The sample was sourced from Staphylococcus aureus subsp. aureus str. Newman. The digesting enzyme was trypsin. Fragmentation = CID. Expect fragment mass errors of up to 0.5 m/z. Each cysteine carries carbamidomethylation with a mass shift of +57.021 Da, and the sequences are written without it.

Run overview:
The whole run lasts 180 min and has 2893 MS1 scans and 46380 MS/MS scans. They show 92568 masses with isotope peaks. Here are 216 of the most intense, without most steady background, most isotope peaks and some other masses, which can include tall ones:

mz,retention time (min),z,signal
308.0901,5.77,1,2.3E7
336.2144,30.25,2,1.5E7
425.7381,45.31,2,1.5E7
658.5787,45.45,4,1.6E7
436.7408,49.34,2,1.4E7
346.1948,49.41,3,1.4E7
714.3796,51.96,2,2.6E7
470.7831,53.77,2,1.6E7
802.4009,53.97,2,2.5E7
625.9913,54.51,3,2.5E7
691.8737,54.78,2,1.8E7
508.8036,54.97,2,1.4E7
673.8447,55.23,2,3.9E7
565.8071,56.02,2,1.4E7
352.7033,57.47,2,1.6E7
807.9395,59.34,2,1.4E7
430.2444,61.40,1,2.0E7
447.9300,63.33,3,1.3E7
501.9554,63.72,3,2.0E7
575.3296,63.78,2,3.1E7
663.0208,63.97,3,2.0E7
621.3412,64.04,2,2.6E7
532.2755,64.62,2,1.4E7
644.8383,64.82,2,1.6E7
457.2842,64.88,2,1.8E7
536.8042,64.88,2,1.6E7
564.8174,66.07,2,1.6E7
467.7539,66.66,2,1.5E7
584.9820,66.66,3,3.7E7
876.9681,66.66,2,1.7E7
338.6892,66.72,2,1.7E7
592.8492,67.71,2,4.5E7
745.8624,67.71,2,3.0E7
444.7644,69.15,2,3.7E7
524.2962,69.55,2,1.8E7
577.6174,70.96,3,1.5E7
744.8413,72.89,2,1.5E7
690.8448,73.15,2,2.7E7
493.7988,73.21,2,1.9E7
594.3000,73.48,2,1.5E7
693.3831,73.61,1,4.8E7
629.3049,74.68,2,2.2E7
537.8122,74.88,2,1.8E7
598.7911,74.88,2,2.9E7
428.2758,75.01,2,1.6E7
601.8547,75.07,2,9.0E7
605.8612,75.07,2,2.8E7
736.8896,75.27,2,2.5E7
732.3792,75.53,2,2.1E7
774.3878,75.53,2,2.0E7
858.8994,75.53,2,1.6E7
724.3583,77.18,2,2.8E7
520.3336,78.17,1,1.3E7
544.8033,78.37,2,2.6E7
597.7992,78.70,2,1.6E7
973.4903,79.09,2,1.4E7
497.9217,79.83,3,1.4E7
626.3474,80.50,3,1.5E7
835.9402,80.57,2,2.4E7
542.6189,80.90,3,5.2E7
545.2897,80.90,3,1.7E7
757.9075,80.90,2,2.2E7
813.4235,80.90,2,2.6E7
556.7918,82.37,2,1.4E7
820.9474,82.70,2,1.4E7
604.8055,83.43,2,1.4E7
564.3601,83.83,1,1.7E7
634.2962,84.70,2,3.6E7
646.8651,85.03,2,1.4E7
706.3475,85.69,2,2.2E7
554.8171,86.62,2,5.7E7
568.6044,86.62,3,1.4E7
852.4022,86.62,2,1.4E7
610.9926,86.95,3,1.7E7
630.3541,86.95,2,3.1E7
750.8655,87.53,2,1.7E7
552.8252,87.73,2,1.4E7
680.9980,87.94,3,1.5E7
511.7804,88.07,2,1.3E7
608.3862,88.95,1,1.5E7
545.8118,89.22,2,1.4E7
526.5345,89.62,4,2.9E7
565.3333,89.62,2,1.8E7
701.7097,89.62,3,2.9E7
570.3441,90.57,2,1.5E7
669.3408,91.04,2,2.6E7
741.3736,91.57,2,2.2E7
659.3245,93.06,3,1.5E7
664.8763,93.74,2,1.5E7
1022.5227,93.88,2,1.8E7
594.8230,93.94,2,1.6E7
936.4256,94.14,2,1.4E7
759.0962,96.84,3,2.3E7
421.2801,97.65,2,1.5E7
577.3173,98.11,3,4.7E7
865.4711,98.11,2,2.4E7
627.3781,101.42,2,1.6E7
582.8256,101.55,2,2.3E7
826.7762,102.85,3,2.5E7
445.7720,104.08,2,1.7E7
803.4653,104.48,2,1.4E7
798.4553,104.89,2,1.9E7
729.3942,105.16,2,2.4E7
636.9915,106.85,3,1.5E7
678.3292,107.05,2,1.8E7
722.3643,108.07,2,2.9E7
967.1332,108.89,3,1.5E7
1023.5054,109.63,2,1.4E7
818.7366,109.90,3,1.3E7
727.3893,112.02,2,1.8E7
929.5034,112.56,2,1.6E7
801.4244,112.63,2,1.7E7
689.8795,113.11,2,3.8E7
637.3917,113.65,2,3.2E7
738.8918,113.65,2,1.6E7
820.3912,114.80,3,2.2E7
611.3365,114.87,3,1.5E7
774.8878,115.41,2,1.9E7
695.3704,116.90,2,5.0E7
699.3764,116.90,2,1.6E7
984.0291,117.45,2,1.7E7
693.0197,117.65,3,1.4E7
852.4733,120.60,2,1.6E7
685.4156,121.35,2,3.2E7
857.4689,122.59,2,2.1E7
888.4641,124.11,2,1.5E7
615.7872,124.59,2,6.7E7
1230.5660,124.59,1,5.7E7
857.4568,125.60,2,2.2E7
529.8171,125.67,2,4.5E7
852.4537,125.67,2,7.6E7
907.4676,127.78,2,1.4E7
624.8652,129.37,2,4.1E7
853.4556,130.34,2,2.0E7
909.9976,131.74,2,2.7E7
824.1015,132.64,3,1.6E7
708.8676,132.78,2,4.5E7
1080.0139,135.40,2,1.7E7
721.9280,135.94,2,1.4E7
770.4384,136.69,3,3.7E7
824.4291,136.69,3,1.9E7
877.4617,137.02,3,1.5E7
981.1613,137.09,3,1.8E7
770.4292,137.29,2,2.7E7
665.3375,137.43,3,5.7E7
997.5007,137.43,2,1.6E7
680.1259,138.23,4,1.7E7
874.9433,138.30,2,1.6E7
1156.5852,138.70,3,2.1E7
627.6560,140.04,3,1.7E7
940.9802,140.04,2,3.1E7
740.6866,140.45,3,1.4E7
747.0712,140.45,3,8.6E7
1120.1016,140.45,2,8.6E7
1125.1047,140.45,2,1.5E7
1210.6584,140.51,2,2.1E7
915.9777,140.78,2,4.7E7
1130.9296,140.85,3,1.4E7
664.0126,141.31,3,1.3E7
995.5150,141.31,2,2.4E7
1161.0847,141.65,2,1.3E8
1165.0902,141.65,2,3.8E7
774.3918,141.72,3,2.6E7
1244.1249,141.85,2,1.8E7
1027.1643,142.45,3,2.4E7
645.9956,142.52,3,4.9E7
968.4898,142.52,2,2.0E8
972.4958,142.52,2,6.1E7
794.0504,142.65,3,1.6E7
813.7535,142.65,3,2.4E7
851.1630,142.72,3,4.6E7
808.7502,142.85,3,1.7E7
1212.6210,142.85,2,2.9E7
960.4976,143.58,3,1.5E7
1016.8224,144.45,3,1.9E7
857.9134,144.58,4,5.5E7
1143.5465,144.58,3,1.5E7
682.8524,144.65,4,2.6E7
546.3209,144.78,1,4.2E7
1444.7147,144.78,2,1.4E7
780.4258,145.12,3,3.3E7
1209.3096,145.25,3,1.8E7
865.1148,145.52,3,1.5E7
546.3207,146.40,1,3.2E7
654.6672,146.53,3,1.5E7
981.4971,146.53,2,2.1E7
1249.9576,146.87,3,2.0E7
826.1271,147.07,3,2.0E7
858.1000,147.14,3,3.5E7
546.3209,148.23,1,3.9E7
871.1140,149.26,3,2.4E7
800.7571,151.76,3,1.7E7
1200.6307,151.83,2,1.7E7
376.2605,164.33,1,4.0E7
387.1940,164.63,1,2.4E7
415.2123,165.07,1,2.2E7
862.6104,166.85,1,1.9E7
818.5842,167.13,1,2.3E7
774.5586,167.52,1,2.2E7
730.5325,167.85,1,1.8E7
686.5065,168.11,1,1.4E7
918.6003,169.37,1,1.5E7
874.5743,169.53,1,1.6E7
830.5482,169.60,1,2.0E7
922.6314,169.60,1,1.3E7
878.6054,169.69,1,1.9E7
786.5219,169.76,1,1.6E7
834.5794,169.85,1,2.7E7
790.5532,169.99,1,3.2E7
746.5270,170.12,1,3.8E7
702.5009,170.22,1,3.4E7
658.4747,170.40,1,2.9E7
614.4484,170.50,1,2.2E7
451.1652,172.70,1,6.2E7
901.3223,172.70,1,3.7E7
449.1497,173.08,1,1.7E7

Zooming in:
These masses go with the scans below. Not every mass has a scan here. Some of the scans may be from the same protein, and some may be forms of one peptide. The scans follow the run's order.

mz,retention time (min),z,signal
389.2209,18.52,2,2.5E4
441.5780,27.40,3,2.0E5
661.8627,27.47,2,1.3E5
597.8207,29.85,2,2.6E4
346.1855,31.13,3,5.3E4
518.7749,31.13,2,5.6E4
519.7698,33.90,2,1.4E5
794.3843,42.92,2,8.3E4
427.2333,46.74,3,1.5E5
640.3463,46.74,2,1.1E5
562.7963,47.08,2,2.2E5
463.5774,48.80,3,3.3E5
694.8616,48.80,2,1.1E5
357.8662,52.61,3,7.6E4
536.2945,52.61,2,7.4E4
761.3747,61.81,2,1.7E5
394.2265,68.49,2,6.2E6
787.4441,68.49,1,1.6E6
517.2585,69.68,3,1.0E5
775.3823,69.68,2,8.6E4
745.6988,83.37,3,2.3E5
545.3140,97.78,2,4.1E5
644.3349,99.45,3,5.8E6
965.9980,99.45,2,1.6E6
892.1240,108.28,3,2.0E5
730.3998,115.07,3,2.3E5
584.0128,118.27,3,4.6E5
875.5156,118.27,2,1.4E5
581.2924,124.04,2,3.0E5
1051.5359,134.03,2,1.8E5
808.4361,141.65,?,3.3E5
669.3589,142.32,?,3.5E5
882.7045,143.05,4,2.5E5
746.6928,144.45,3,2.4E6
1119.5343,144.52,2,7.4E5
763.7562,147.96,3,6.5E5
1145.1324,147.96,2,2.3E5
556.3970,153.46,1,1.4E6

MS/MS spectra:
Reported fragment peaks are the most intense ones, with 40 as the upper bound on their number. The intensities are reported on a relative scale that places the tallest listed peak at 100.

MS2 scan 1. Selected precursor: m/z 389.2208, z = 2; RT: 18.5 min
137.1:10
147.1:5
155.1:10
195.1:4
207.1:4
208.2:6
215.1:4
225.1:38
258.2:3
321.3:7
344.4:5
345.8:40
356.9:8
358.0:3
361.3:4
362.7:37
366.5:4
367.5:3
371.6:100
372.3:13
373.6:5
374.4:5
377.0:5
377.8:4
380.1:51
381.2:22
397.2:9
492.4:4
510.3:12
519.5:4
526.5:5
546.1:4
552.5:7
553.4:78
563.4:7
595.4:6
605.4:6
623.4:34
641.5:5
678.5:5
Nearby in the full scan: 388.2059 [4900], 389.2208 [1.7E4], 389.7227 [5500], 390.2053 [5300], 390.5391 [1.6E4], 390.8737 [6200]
Possible peptides:
1. SHGDLIK[+8.0142] (confident)
Protein: 5-methyltetrahydropteroyltriglutamate--homocysteine methyltransferase (metE, A6QE38)
Peak annotations: y1-H2O 137.1, y1 155.1, b2-H2O 207.1, b2 225.1, y6 2+ 345.8, parent-H2O 2+ 380.1, b4 397.2, b5-H2O 492.4, b5 510.3, y5 553.4, a6 595.4, b6-H2O 605.4, b6 623.4

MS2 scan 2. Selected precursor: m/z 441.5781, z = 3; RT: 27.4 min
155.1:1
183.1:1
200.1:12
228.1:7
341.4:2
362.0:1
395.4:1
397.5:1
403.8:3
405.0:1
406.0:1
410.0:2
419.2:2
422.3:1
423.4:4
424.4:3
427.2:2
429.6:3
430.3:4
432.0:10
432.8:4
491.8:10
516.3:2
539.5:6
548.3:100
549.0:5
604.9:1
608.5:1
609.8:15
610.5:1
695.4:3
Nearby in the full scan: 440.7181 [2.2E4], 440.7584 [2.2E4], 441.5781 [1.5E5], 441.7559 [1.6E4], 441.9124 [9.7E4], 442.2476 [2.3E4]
Possible peptides:
1. NIINHSQAGAVAK (probable)
Protein: Phage protein (NWMN_0264, A0A0H3KDR8)
Peak annotations: a2 or y2-H2O 200.1, b2 228.1, y12 3+ 403.8, y10 2+ 491.8, y11-H2O 2+ 539.5, y11 2+ 548.3

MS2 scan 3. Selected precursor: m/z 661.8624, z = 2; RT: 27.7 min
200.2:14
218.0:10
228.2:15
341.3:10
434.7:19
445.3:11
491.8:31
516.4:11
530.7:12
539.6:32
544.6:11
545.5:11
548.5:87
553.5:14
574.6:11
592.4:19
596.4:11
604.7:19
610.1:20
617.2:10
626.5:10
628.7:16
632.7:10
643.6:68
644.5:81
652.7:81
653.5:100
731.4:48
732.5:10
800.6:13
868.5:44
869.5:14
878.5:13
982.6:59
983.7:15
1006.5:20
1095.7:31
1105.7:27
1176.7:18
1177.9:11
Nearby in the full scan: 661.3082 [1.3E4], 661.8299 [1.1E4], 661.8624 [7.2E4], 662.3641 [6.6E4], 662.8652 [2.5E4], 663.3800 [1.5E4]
Same neutral mass as scan 2, in a different charge state and at about the same time. Recurring here: that scan's b2, y10 2+ and y11 2+.
Possible peptides:
1. NIINHSQAGAVAK (confident)
Protein: Phage protein (NWMN_0264, A0A0H3KDR8)
Peak annotations: a2 or y2-H2O 200.2, b2 228.2, b3 341.3, y5 445.3, y10 2+ 491.8, y6 516.4, y11 2+ 548.5, b11 2+ 553.5, b5 592.4, y7-H2O 626.5, y7 644.5, parent-H2O 2+ 652.7, y8 731.4, y8 iso1 732.5, y9 868.5, y9 iso1 869.5, b8 878.5, y10 982.6, y10 iso1 983.7, b10 1006.5, y11 1095.7, b11 1105.7, b12 1176.7

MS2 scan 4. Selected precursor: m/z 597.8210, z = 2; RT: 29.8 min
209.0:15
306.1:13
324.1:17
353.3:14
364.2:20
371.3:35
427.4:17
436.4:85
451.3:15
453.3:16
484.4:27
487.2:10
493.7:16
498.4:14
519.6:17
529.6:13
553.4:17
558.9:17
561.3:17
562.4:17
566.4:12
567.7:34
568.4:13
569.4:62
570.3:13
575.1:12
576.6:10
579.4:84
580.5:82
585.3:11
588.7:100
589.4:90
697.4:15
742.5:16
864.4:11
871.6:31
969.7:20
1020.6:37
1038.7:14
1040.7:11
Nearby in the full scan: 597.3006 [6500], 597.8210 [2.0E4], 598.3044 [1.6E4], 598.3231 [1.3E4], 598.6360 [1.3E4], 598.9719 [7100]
Possible peptides:
1. HADELNAIRR (confident)
Protein: Transcriptional repressor NrdR (nrdR, A6QHL9)
Peak annotations: b2 209.0, b3-H2O 306.1, b3 324.1, y3-NH3 or y7-H2O 2+ 427.4, y7 2+ 436.4, b4 453.3, y4-NH3 498.4, y9 2+ 529.6, b5 566.4, parent-H2O 2+ 588.7, y6 742.5, b8 864.4, y7 871.6, b9 1020.6

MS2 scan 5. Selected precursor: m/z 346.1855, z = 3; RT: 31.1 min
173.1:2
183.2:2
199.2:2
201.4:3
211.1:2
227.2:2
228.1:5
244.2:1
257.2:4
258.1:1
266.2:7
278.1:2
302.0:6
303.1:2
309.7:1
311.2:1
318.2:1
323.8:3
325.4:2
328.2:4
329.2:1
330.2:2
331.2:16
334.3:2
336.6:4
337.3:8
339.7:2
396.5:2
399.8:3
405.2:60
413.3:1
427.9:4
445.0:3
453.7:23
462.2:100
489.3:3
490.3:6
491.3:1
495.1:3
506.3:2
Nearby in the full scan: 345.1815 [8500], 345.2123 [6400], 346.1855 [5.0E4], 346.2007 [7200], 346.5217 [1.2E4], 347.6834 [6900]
Possible peptides:
1. INYDEVRK (confident)
Protein: Serine hydroxymethyltransferase (glyA, A6QIV7)
Peak annotations: b2 228.1, y4 2+ 266.2, y5 2+ 323.8, y6 2+ 405.2, y7-NH3 2+ or y7-H2O 2+ 453.7, y7 2+ 462.2

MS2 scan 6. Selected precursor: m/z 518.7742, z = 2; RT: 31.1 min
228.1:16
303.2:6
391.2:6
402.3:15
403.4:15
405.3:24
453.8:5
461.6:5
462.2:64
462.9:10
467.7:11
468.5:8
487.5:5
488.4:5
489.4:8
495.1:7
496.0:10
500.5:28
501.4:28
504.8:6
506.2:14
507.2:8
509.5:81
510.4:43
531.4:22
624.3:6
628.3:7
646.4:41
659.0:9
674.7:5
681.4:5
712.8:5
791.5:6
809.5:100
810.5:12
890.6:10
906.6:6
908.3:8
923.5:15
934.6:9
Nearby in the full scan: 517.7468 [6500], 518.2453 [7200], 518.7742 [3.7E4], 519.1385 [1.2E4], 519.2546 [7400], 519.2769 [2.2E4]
The same neutral mass as scan 5, at another charge and at about the same time. The peaks in common include that scan's b2, y6 2+ and y7 2+.
Possible peptides:
1. INYDEVRK (confident)
Protein: Serine hydroxymethyltransferase (glyA, A6QIV7)
Peak annotations: b2 228.1, y2 303.2, b3 391.2, y3 402.3, y6 2+ 405.3, y7 2+ 462.2, b4-H2O 488.4, b4-NH3 489.4, b4 506.2, parent-H2O 2+ 509.5, y4 531.4, y5 646.4, y6-H2O 791.5, y6 809.5, y6 iso1 810.5, b7 890.6, y7-NH3 906.6, y7 923.5

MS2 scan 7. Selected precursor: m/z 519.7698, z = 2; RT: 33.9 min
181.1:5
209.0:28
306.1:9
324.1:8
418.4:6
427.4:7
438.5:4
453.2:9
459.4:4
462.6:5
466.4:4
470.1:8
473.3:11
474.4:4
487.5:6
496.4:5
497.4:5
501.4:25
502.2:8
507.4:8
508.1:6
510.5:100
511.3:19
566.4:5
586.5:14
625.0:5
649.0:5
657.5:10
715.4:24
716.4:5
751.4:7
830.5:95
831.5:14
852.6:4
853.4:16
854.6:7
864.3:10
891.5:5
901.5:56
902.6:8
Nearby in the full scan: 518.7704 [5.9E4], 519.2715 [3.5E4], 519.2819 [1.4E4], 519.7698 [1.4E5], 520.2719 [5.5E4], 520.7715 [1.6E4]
Compared with scan 4, the neutral mass is about 156.10 Da lighter. Recurring here: scan 4's b2, b3, b4, b5 and b8. Shifted by that mass: scan 4's y6 to 586.5 (y5 here), y7 to 715.4 (y6 here).
Possible peptides:
1. HADELNAIR (confident)
Protein: Transcriptional repressor NrdR (nrdR, A6QHL9)
Peak annotations: a2 181.1, b2 209.0, b3-H2O 306.1, b3 324.1, b4 453.2, y4 473.3, y4 iso1 474.4, parent-H2O 2+ 510.5, b5 566.4, y5 586.5, y6 715.4, y6 iso1 716.4, b7 751.4, y7 830.5, y7 iso1 831.5, b8 864.3, y8 901.5, y8 iso1 902.6

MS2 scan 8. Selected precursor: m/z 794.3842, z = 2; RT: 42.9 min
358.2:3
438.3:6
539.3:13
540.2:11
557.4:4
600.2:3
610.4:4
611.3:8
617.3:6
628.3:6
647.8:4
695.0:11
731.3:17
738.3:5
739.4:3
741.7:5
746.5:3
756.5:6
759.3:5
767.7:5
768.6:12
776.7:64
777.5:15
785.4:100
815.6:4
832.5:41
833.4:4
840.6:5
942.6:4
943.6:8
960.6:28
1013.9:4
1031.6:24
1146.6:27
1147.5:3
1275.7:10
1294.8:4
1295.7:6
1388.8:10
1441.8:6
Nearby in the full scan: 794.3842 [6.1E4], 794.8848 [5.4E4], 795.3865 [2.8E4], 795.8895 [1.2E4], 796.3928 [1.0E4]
Possible peptides:
1. QALEDAQTNNNLEK (confident)
Protein: Chaperone protein ClpB (clpB, Q99VB5)
Peak annotations: b5-H2O 539.3, b5 557.4, b6-H2O 610.4, b6-NH3 611.3, y5 617.3, b6 628.3, y12 2+ 695.0, y6 731.3, b7 756.5, parent-H2O 2+ 785.4, y7-NH3 815.6, y7 832.5, y7 iso1 833.4, b8-NH3 840.6, y8-H2O 942.6, y8 960.6, y9 1031.6, y10 1146.6, y10 iso1 1147.5, y11 1275.7, b12-H2O 1294.8, b12-NH3 1295.7, y12 1388.8

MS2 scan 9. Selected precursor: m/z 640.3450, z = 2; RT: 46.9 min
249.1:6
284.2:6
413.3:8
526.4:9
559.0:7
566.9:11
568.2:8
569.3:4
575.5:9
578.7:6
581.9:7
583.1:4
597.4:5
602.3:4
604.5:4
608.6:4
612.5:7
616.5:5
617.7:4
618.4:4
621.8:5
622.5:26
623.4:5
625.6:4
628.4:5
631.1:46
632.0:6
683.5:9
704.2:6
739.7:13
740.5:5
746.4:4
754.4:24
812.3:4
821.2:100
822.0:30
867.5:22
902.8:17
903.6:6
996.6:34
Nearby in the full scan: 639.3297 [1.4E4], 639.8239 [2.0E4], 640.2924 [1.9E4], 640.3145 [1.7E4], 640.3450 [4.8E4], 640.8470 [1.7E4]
Possible peptides:
1. FK[+8.0142]EIADEVNAK[+8.0142] (confident)
Protein: Serine hydroxymethyltransferase (glyA, A6QIV7)
Peak annotations: b2 284.2, b3 413.3, b4 526.4, y10 2+ 566.9, y5 568.2, b5 597.4, parent-H2O 2+ 631.1, y6 683.5, y7 754.4, y8 867.5, y9 996.6

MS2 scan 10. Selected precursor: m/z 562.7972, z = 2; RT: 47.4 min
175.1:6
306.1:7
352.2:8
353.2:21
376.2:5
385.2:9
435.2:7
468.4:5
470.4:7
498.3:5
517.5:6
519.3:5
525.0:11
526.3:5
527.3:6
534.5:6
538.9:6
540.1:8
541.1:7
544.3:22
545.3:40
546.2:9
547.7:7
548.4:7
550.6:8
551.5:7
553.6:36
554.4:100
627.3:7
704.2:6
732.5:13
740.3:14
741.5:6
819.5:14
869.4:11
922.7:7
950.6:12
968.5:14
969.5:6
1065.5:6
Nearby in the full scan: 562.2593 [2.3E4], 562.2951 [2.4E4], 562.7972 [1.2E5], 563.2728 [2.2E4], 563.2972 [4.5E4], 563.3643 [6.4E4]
Possible peptides:
1. RVEIAYSMR (confident)
Protein: Phage protein (NWMN_0264, A0A0H3KDR8)
Peak annotations: y1 175.1, y2 306.1, y3-NH3 376.2, b3 385.2, y7 2+ 435.2, b4 498.3, parent-H2O 2+ 553.6, y5 627.3, b6 732.5, y6 740.3, y6 iso1 741.5, b7 819.5, y7 869.4, b8 950.6, y8 968.5, y8 iso1 969.5

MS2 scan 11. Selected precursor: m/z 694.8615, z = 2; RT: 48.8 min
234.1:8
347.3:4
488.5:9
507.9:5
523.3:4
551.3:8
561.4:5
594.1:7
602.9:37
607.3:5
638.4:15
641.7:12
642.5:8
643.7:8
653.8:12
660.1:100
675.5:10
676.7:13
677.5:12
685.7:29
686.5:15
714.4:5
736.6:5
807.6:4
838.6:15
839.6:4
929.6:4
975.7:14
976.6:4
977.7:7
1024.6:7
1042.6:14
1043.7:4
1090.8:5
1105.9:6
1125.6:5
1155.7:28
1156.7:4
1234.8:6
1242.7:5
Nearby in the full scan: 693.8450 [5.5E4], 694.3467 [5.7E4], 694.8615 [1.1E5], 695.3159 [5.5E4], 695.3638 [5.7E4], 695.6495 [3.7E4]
Possible peptides:
1. LANDHYNTLISK (confident)
Protein: Phage protein (NWMN_0264, A0A0H3KDR8)
Peak annotations: y2 234.1, y3 347.3, y8 2+ 488.5, a5 523.3, b5 551.3, y5 561.4, y10 2+ 602.9, y11 2+ 638.4, y6 675.5, parent-H2O 2+ 685.7, b6 714.4, y7 838.6, y7 iso1 839.6, b8 929.6, y8 975.7, y8 iso1 976.6, b9-H2O 1024.6, b9 1042.6, b9 iso1 1043.7, y9 1090.8, b10 1155.7, b10 iso1 1156.7, b11 1242.7

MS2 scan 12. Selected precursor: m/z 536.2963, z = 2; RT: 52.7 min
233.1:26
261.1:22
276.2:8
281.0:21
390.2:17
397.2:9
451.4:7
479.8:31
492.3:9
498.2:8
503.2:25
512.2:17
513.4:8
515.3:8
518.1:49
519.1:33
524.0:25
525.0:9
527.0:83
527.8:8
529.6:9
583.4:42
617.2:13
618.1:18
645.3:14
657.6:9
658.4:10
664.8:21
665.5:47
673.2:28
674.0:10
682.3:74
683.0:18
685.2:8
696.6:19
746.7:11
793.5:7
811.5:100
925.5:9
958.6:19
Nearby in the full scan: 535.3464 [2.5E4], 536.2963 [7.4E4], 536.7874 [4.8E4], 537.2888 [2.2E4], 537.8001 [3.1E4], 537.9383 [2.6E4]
Possible peptides:
1. IFEVAEHVK (confident)
Protein: Nicotinate phosphoribosyltransferase (nadC, A0A0H3K9A0)
Peak annotations: a2 233.1, b2 261.1, b3 390.2, y8 2+ 479.8, y4 512.2, parent-H2O 2+ 527.0, y5 583.4, y6 682.3, y7-H2O 793.5, y7 811.5, b8 925.5, y8 958.6

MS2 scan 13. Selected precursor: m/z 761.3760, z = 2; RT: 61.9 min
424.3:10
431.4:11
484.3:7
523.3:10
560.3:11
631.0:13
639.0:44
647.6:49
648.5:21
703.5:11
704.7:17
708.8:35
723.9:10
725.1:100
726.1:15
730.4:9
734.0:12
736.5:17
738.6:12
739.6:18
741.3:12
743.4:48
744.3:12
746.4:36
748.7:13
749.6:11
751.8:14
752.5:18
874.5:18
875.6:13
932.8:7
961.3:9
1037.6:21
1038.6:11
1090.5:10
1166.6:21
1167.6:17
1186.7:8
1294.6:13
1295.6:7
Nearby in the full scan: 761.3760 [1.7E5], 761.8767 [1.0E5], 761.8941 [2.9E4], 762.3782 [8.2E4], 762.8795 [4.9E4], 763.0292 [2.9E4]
Possible peptides:
1. IIQEYQ[+0.9840]DAEGNLK (likely)
2. IIQ[+0.9840]EYQDAEGNLK (unlikely)
Protein: Glutamine--fructose-6-phosphate aminotransferase [isomerizing] (glmS, P64227)
Peak annotations, taking the likeliest candidate: y4 431.4, b4 484.3, y5 560.3, b5 647.6, b5 iso1 648.5, y7 746.4, parent-H2O 2+ 752.5, b7-NH3 874.5

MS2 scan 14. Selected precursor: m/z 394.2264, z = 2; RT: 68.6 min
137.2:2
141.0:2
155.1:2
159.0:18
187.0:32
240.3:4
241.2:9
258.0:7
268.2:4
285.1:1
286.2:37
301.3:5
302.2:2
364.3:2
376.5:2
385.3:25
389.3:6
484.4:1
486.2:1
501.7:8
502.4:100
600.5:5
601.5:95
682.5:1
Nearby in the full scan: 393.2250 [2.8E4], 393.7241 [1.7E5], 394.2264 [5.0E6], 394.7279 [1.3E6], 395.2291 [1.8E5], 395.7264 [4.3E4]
Possible peptides:
1. DAVLSFK[+8.0142] (confident)
Protein: 5-methyltetrahydropteroyltriglutamate--homocysteine methyltransferase (metE, A6QE38)
Peak annotations: y1 155.1, a2 159.0, b2 187.0, b3-H2O 268.2, b3 286.2, y5 2+ 301.3, y2 302.2, parent-H2O 2+ 385.3, y3 389.3, y4 502.4, y5 601.5

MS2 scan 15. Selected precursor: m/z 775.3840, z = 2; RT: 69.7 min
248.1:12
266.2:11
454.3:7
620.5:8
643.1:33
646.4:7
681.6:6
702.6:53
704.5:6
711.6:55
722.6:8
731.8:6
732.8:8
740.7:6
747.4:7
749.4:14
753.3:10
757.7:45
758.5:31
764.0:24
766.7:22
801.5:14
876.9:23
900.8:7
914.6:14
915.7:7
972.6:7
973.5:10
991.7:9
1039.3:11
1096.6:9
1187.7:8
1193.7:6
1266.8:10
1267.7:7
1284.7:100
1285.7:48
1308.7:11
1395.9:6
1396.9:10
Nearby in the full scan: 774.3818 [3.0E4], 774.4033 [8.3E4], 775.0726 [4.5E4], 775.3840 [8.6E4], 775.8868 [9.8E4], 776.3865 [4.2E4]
Possible peptides:
1. GAHPCIISMEGLEK[+8.0142] (confident)
Protein: Glutamine--fructose-6-phosphate aminotransferase [isomerizing] (glmS, P64227)
Peak annotations: b3-H2O 248.1, b3 266.2, y4 454.3, y11 2+ 643.1, y12-H2O 2+ 702.6, y12 2+ 711.6, b7 749.4, parent-H2O 2+ 766.7, y7 801.5, y8 914.6, y8 iso1 915.7, b10 1096.6, y10 1187.7, b12 or y11-H2O 1266.8, y11 1284.7, y11 iso1 1285.7, b13 1395.9

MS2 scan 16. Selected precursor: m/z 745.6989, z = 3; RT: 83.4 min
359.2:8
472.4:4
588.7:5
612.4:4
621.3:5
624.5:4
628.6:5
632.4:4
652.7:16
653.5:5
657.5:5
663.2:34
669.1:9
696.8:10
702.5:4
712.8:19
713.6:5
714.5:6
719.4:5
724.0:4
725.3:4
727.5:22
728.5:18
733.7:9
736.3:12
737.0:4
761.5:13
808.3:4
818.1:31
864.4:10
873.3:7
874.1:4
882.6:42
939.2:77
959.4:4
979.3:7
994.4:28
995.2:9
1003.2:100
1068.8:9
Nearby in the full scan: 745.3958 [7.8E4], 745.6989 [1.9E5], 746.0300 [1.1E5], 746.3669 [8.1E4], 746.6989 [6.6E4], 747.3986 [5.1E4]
Possible peptides:
1. VMQLEIEESALKNESDNASK (confident)
Protein: Chaperone protein ClpB (clpB, Q99VB5)
Peak annotations: b3 359.2, b4 472.4, y6 621.3, y12 2+ 632.4, y18-H2O 3+ 663.2, y18 3+ 669.1, y13 2+ 696.8, y19 3+ 712.8, b6 714.5, y14 2+ 761.5, y15 2+ 818.1, y8 864.4, y16 2+ 882.6, y17 2+ 939.2, y18 2+ 1003.2, y19 2+ 1068.8

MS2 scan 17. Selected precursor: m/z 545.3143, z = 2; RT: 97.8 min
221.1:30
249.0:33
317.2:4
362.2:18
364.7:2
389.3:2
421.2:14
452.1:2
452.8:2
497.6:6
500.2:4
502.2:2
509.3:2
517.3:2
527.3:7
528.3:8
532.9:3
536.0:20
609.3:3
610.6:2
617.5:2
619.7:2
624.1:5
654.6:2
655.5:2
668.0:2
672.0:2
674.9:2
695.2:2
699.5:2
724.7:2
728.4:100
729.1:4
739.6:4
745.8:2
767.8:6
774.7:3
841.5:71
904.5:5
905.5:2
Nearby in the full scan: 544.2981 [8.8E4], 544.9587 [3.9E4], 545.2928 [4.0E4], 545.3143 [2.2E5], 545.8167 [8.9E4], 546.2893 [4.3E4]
Possible peptides:
1. TFLPELIEK (probable)
Protein: Isoprenyl transferase (uppS, P60476)
Peak annotations: a2 221.1, b2 249.0, b3 362.2, y6 2+ 364.7, y3 389.3, y7 2+ 421.2, parent-H2O 2+ 536.0, y6 728.4, y7 841.5

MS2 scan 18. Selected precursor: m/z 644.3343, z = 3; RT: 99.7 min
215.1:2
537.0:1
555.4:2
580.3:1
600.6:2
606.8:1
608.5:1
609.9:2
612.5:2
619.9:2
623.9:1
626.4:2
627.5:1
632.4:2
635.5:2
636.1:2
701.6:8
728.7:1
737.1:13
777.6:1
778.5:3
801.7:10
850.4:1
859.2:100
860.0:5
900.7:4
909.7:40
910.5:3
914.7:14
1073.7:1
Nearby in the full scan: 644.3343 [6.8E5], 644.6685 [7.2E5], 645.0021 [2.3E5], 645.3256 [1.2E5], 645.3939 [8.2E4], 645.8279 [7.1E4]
Possible peptides:
1. ITDEAYETFLK[+8.0142]NEIAR[+10.0083] (confident)
Protein: 5-methyltetrahydropteroyltriglutamate--homocysteine methyltransferase (metE, A6QE38)
Peak annotations: y10 2+ 619.9, y11 2+ 701.6, y12 2+ 737.1, y13 2+ 801.7, y14 2+ 859.2, y15-H2O 2+ 900.7, y15 2+ 909.7

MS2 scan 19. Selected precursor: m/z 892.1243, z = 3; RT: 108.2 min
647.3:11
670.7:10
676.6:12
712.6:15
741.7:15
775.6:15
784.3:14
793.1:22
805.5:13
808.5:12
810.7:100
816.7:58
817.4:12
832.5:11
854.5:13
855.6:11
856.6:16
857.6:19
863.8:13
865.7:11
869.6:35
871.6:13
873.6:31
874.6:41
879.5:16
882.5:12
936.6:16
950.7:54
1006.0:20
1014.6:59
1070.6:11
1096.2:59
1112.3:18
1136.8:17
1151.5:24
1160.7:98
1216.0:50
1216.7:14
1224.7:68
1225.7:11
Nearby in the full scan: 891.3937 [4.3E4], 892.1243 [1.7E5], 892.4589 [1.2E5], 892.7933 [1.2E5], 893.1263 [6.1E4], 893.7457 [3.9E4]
Possible peptides:
1. IIQEYQDAEGNLKIDQDIINDVK (probable)
Protein: Glutamine--fructose-6-phosphate aminotransferase [isomerizing] (glmS, P64227)
Peak annotations: b5 647.3, b6 775.6, y14 2+ 793.1, b14 2+ 808.5, y21 3+ or y7 816.7, y17 2+ 950.7, y18 2+ 1014.6, y19 2+ 1096.2, y20 2+ 1160.7, y21 2+ 1224.7

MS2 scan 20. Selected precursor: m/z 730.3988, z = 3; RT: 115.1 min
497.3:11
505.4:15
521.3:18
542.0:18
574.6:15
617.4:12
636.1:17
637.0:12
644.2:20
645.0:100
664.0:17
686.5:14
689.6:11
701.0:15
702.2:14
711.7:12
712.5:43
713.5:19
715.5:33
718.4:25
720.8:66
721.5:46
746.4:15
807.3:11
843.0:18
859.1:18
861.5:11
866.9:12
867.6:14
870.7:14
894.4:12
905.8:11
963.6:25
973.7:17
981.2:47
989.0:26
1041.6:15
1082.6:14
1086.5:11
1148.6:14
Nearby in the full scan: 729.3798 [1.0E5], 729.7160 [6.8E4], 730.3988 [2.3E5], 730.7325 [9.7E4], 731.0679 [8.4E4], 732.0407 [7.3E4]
Possible peptides:
1. [+26.0157]-HGTIALIEEGTPVVGLATQEK (unlikely)
Protein: a variant or close relative of Glutamine--fructose-6-phosphate aminotransferase [isomerizing] (glmS, P64227), if the peptide is right
Peak annotations: y4 505.4, y10 2+ 521.3, b13-H2O 2+ 664.0, y6 689.6, y7 746.4, b16 2+ 807.3, b8 861.5, y10 1041.6, b11 1148.6

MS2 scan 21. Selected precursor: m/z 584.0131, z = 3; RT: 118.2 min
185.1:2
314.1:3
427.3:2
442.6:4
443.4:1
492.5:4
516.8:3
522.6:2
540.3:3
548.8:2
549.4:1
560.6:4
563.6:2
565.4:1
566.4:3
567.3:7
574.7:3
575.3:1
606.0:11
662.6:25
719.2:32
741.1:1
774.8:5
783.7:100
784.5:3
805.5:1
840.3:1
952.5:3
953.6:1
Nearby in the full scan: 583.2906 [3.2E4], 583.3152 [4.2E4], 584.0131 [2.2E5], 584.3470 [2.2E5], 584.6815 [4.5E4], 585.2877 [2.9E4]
Possible peptides:
1. ALEILNLVGLPNAEKR (confident)
Protein: Oligopeptide transport ATP-binding protein (oppD, A0A0H3K7U1)
Peak annotations: b2 185.1, b3 314.1, b4 427.3, y9 2+ 492.5, b5 540.3, y10 2+ 548.8, y15 3+ 560.6, b11 2+ 567.3, y11 2+ 606.0, y12 2+ 662.6, y13 2+ 719.2, y14 2+ 783.7

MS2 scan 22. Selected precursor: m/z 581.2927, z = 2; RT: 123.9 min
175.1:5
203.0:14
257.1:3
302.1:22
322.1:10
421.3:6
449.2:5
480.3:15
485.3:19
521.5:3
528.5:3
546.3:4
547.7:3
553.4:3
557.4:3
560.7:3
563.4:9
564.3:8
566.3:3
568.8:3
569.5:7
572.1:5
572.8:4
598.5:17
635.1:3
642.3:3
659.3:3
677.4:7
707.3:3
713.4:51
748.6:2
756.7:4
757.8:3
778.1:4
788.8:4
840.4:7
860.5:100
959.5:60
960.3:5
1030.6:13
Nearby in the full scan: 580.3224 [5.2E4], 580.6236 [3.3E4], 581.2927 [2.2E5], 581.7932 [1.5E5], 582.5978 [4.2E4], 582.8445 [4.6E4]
Possible peptides:
1. MAVFDLYFR (confident)
Protein: Nicotinate phosphoribosyltransferase (nadC, A0A0H3K9A0)
Peak annotations: b2 203.0, b3 302.1, y2 322.1, a4 421.3, b4 449.2, y7 2+ 480.3, y3 485.3, b5-H2O 546.3, b5 564.3, y4 598.5, b6-H2O 659.3, b6 677.4, y5 713.4, b7 840.4, y6 860.5, y7 959.5, y8 1030.6

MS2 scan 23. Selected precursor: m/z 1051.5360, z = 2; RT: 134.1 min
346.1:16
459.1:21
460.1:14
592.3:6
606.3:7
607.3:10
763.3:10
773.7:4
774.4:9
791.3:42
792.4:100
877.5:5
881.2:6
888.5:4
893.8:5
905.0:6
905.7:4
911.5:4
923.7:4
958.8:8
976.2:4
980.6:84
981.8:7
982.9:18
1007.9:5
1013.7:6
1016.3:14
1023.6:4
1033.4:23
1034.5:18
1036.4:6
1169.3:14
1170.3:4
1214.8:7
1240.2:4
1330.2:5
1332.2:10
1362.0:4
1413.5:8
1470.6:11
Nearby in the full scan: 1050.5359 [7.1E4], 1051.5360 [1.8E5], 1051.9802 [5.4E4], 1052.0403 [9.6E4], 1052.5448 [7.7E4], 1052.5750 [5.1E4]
Possible peptides:
1. NDMVEFFGEKLQGFLVTK (probable)
Protein: 5-methyltetrahydropteroyltriglutamate--homocysteine methyltransferase (metE, A6QE38)
Peak annotations: b4 or y4 460.1, y5 607.3, y7-H2O 774.4, y7 792.4, y8-NH3 888.5, y9 1033.4, y9 iso1 1034.5

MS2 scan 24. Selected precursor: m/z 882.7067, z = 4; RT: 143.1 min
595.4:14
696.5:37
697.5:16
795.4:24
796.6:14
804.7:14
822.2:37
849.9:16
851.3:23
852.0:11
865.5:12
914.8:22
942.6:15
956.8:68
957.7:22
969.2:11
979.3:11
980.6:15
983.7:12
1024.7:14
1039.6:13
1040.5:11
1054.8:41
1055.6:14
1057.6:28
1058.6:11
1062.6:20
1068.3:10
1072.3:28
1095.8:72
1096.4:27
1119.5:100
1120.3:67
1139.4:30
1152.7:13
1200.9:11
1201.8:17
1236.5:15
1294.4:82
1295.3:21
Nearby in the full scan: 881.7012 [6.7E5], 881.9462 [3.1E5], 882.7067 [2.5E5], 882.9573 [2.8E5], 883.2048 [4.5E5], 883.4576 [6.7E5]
Possible peptides:
1. LMVDMAHIAGLVAAGLHPNPVEYADFVTTTTHK[+8.0142] (confident)
Protein: Serine hydroxymethyltransferase (glyA, A6QIV7)
Peak annotations: y5 595.4, y6 696.5, y6 iso1 697.5, y7 795.4, b17 2+ 851.3, y16 2+ 914.8, y8 942.6, b19 2+ or y27 3+ 956.8, b10 or y18 2+ 1039.6, b21 2+ 1054.8, y9 1057.6, y9 iso1 1058.6, y30 3+ 1062.6, y19 2+ 1068.3, b22 2+ 1119.5, y21 2+ or y32 3+ 1139.4, b11 1152.7, b23 2+ 1200.9, b24 2+ or y23-H2O 2+ 1236.5

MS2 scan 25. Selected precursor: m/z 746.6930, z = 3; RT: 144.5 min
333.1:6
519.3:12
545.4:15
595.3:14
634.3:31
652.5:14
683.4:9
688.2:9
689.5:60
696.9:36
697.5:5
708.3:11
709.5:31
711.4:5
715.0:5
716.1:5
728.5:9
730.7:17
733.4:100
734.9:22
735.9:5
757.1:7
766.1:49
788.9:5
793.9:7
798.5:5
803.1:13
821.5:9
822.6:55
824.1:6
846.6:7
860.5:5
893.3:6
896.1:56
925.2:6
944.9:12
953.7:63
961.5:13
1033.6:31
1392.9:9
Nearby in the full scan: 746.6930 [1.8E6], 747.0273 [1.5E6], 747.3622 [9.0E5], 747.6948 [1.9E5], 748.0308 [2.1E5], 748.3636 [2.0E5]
Possible peptides:
1. GDCDFLLNTLKDIVDENEK (confident)
Protein: Phage protein (NWMN_0264, A0A0H3KDR8)
Peak annotations: b3 333.1, y4 519.3, y9 2+ 545.4, b5 595.3, y5 634.3, y11 2+ 652.5, y17-H2O 3+ 683.4, b12-H2O 2+ 688.2, y17 3+ 689.5, b12 2+ 696.9, b6 708.3, y12 2+ 709.5, y6 733.4, y13-H2O 2+ 757.1, y13 2+ 766.1, b14-H2O 2+ 793.9, b14 2+ 803.1, b7 821.5, y14 2+ 822.6, y7 846.6, b15 2+ 860.5, y15 2+ 896.1, b16 2+ 925.2, y16-H2O 2+ or y16-NH3 2+ 944.9, y16 2+ 953.7, y8 961.5, y17 2+ 1033.6

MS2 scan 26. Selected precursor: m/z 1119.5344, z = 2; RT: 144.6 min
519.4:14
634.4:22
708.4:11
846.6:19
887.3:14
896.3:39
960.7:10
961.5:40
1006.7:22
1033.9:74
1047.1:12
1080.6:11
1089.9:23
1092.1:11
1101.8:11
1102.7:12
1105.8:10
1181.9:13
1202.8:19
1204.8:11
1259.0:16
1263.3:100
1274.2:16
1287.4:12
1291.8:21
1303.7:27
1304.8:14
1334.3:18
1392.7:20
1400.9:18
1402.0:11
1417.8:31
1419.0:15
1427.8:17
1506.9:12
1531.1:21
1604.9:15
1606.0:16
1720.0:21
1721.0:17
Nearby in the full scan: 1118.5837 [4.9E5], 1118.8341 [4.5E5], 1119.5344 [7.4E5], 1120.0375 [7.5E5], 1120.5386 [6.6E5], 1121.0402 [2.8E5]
Same neutral mass as scan 25, at another charge and at about the same time. Recurring here: that scan's b6, y4, y5, y7, y8, y15 2+ and y17 2+.
Possible peptides:
1. GDCDFLLNTLKDIVDENEK (confident)
Protein: Phage protein (NWMN_0264, A0A0H3KDR8)
Peak annotations: y4 519.4, y5 634.4, b6 708.4, y7 846.6, y15-H2O 2+ 887.3, y15 2+ 896.3, y8 961.5, y17 2+ 1033.9, y10 1202.8, y11 1303.7, y11 iso1 1304.8, b12 1392.7, y12-NH3 1400.9, y12-NH3 iso1 1402.0, y12 1417.8, y12 iso1 1419.0, b14 1604.9, b14 iso1 1606.0, b15 1720.0, b15 iso1 1721.0

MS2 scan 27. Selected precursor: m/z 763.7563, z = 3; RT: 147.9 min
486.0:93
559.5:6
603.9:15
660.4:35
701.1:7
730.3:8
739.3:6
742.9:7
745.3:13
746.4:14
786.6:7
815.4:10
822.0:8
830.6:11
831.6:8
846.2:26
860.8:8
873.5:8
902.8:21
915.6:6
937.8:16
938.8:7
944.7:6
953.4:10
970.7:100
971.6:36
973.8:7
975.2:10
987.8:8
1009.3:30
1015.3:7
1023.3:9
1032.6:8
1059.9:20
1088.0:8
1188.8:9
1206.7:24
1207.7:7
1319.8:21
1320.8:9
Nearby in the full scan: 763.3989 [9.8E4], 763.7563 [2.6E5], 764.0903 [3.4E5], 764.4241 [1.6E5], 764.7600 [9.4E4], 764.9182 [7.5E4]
Possible peptides:
1. LFSIGEALIDFIPNVTNANLK (confident)
Protein: Uncharacterized protein (NWMN_1947, A0A0H3K9I5)
Peak annotations: y9 2+ 486.0, y5 559.5, b11 2+ 603.9, y6 660.4, y13 2+ 730.3, y14 2+ 786.6, b15 2+ 815.4, y15 2+ 822.0, y8 873.5, b9 944.7, y9 970.7, y19 2+ 1015.3, b11-H2O 1188.8, b11 1206.7, b11 iso1 1207.7, b12 1319.8, b12 iso1 1320.8

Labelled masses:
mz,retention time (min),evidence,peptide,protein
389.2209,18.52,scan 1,SHGDLIK[+8.0142],metE
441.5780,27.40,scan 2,NIINHSQAGAVAK,Phage protein (A0A0H3KDR8)
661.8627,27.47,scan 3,NIINHSQAGAVAK,Phage protein (A0A0H3KDR8)
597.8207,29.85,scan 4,HADELNAIRR,nrdR
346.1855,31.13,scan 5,INYDEVRK,glyA
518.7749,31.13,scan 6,INYDEVRK,glyA
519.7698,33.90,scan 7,HADELNAIR,nrdR
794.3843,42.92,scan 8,QALEDAQTNNNLEK,clpB
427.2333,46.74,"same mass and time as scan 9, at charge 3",FK[+8.0142]EIADEVNAK[+8.0142],glyA
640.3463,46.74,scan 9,FK[+8.0142]EIADEVNAK[+8.0142],glyA
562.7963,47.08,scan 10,RVEIAYSMR,Phage protein (A0A0H3KDR8)
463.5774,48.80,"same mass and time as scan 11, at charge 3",LANDHYNTLISK,Phage protein (A0A0H3KDR8)
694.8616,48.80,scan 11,LANDHYNTLISK,Phage protein (A0A0H3KDR8)
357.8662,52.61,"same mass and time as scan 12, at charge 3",IFEVAEHVK,nadC
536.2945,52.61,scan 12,IFEVAEHVK,nadC
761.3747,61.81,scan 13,IIQEYQ[+0.9840]DAEGNLK (site uncertain),glmS
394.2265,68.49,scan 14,DAVLSFK[+8.0142],metE
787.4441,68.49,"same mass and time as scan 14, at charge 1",DAVLSFK[+8.0142],metE
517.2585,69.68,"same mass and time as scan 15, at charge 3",GAHPCIISMEGLEK[+8.0142],glmS
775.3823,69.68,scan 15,GAHPCIISMEGLEK[+8.0142],glmS
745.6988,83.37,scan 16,VMQLEIEESALKNESDNASK,clpB
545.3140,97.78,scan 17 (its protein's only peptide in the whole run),TFLPELIEK,uppS (rests on one peptide)
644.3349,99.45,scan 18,ITDEAYETFLK[+8.0142]NEIAR[+10.0083],metE
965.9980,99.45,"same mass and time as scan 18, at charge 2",ITDEAYETFLK[+8.0142]NEIAR[+10.0083],metE
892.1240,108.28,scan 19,IIQEYQDAEGNLKIDQDIINDVK,glmS
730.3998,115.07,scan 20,[+26.0157]-HGTIALIEEGTPVVGLATQEK (only a guess),"a variant or close relative of glmS, if the peptide is right"
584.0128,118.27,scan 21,ALEILNLVGLPNAEKR,oppD
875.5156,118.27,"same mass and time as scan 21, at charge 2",ALEILNLVGLPNAEKR,oppD
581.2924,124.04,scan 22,MAVFDLYFR,nadC
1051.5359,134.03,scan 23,NDMVEFFGEKLQGFLVTK,metE
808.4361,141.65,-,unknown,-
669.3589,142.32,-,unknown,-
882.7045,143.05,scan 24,LMVDMAHIAGLVAAGLHPNPVEYADFVTTTTHK[+8.0142],glyA
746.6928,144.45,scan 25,GDCDFLLNTLKDIVDENEK,Phage protein (A0A0H3KDR8)
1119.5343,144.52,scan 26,GDCDFLLNTLKDIVDENEK,Phage protein (A0A0H3KDR8)
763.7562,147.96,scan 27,LFSIGEALIDFIPNVTNANLK,Uncharacterized protein (A0A0H3K9I5)
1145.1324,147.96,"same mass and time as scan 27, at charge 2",LFSIGEALIDFIPNVTNANLK,Uncharacterized protein (A0A0H3K9I5)
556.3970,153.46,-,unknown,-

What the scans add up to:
- Scans 1, 14, 18 and 23: 4 peptides of 5-methyltetrahydropteroyltriglutamate--homocysteine methyltransferase (metE, A6QE38). These scans cover residues 441-456, 477-494, 609-615 and 658-664 of its 742 residues.
- Scans 2, 3, 10, 11, 25 and 26: 4 peptides of Phage protein (NWMN_0264, A0A0H3KDR8). These scans cover residues 143-154 and 257-297 of its 310 residues.
- Scans 4 and 7: 2 peptides of Transcriptional repressor NrdR (nrdR, A6QHL9). These scans cover residues 18-27 of its 156 residues.
- Scans 5, 6, 9 and 24: 3 peptides of Serine hydroxymethyltransferase (glyA, A6QIV7). These scans cover residues 150-157 and 183-226 of its 412 residues.
- Scans 8 and 16: 2 peptides of Chaperone protein ClpB (clpB, Q99VB5). These scans cover residues 418-437 and 483-496 of its 869 residues.
- Scans 12 and 22: 2 peptides of Nicotinate phosphoribosyltransferase (nadC, A0A0H3K9A0). These scans cover residues 33-41 and 474-482 of its 489 residues.
- Scans 13, 15 and 19: 3 peptides of Glutamine--fructose-6-phosphate aminotransferase [isomerizing] (glmS, P64227). These scans cover residues 267-289 and 537-550 of its 601 residues. Scan 20 may belong here too.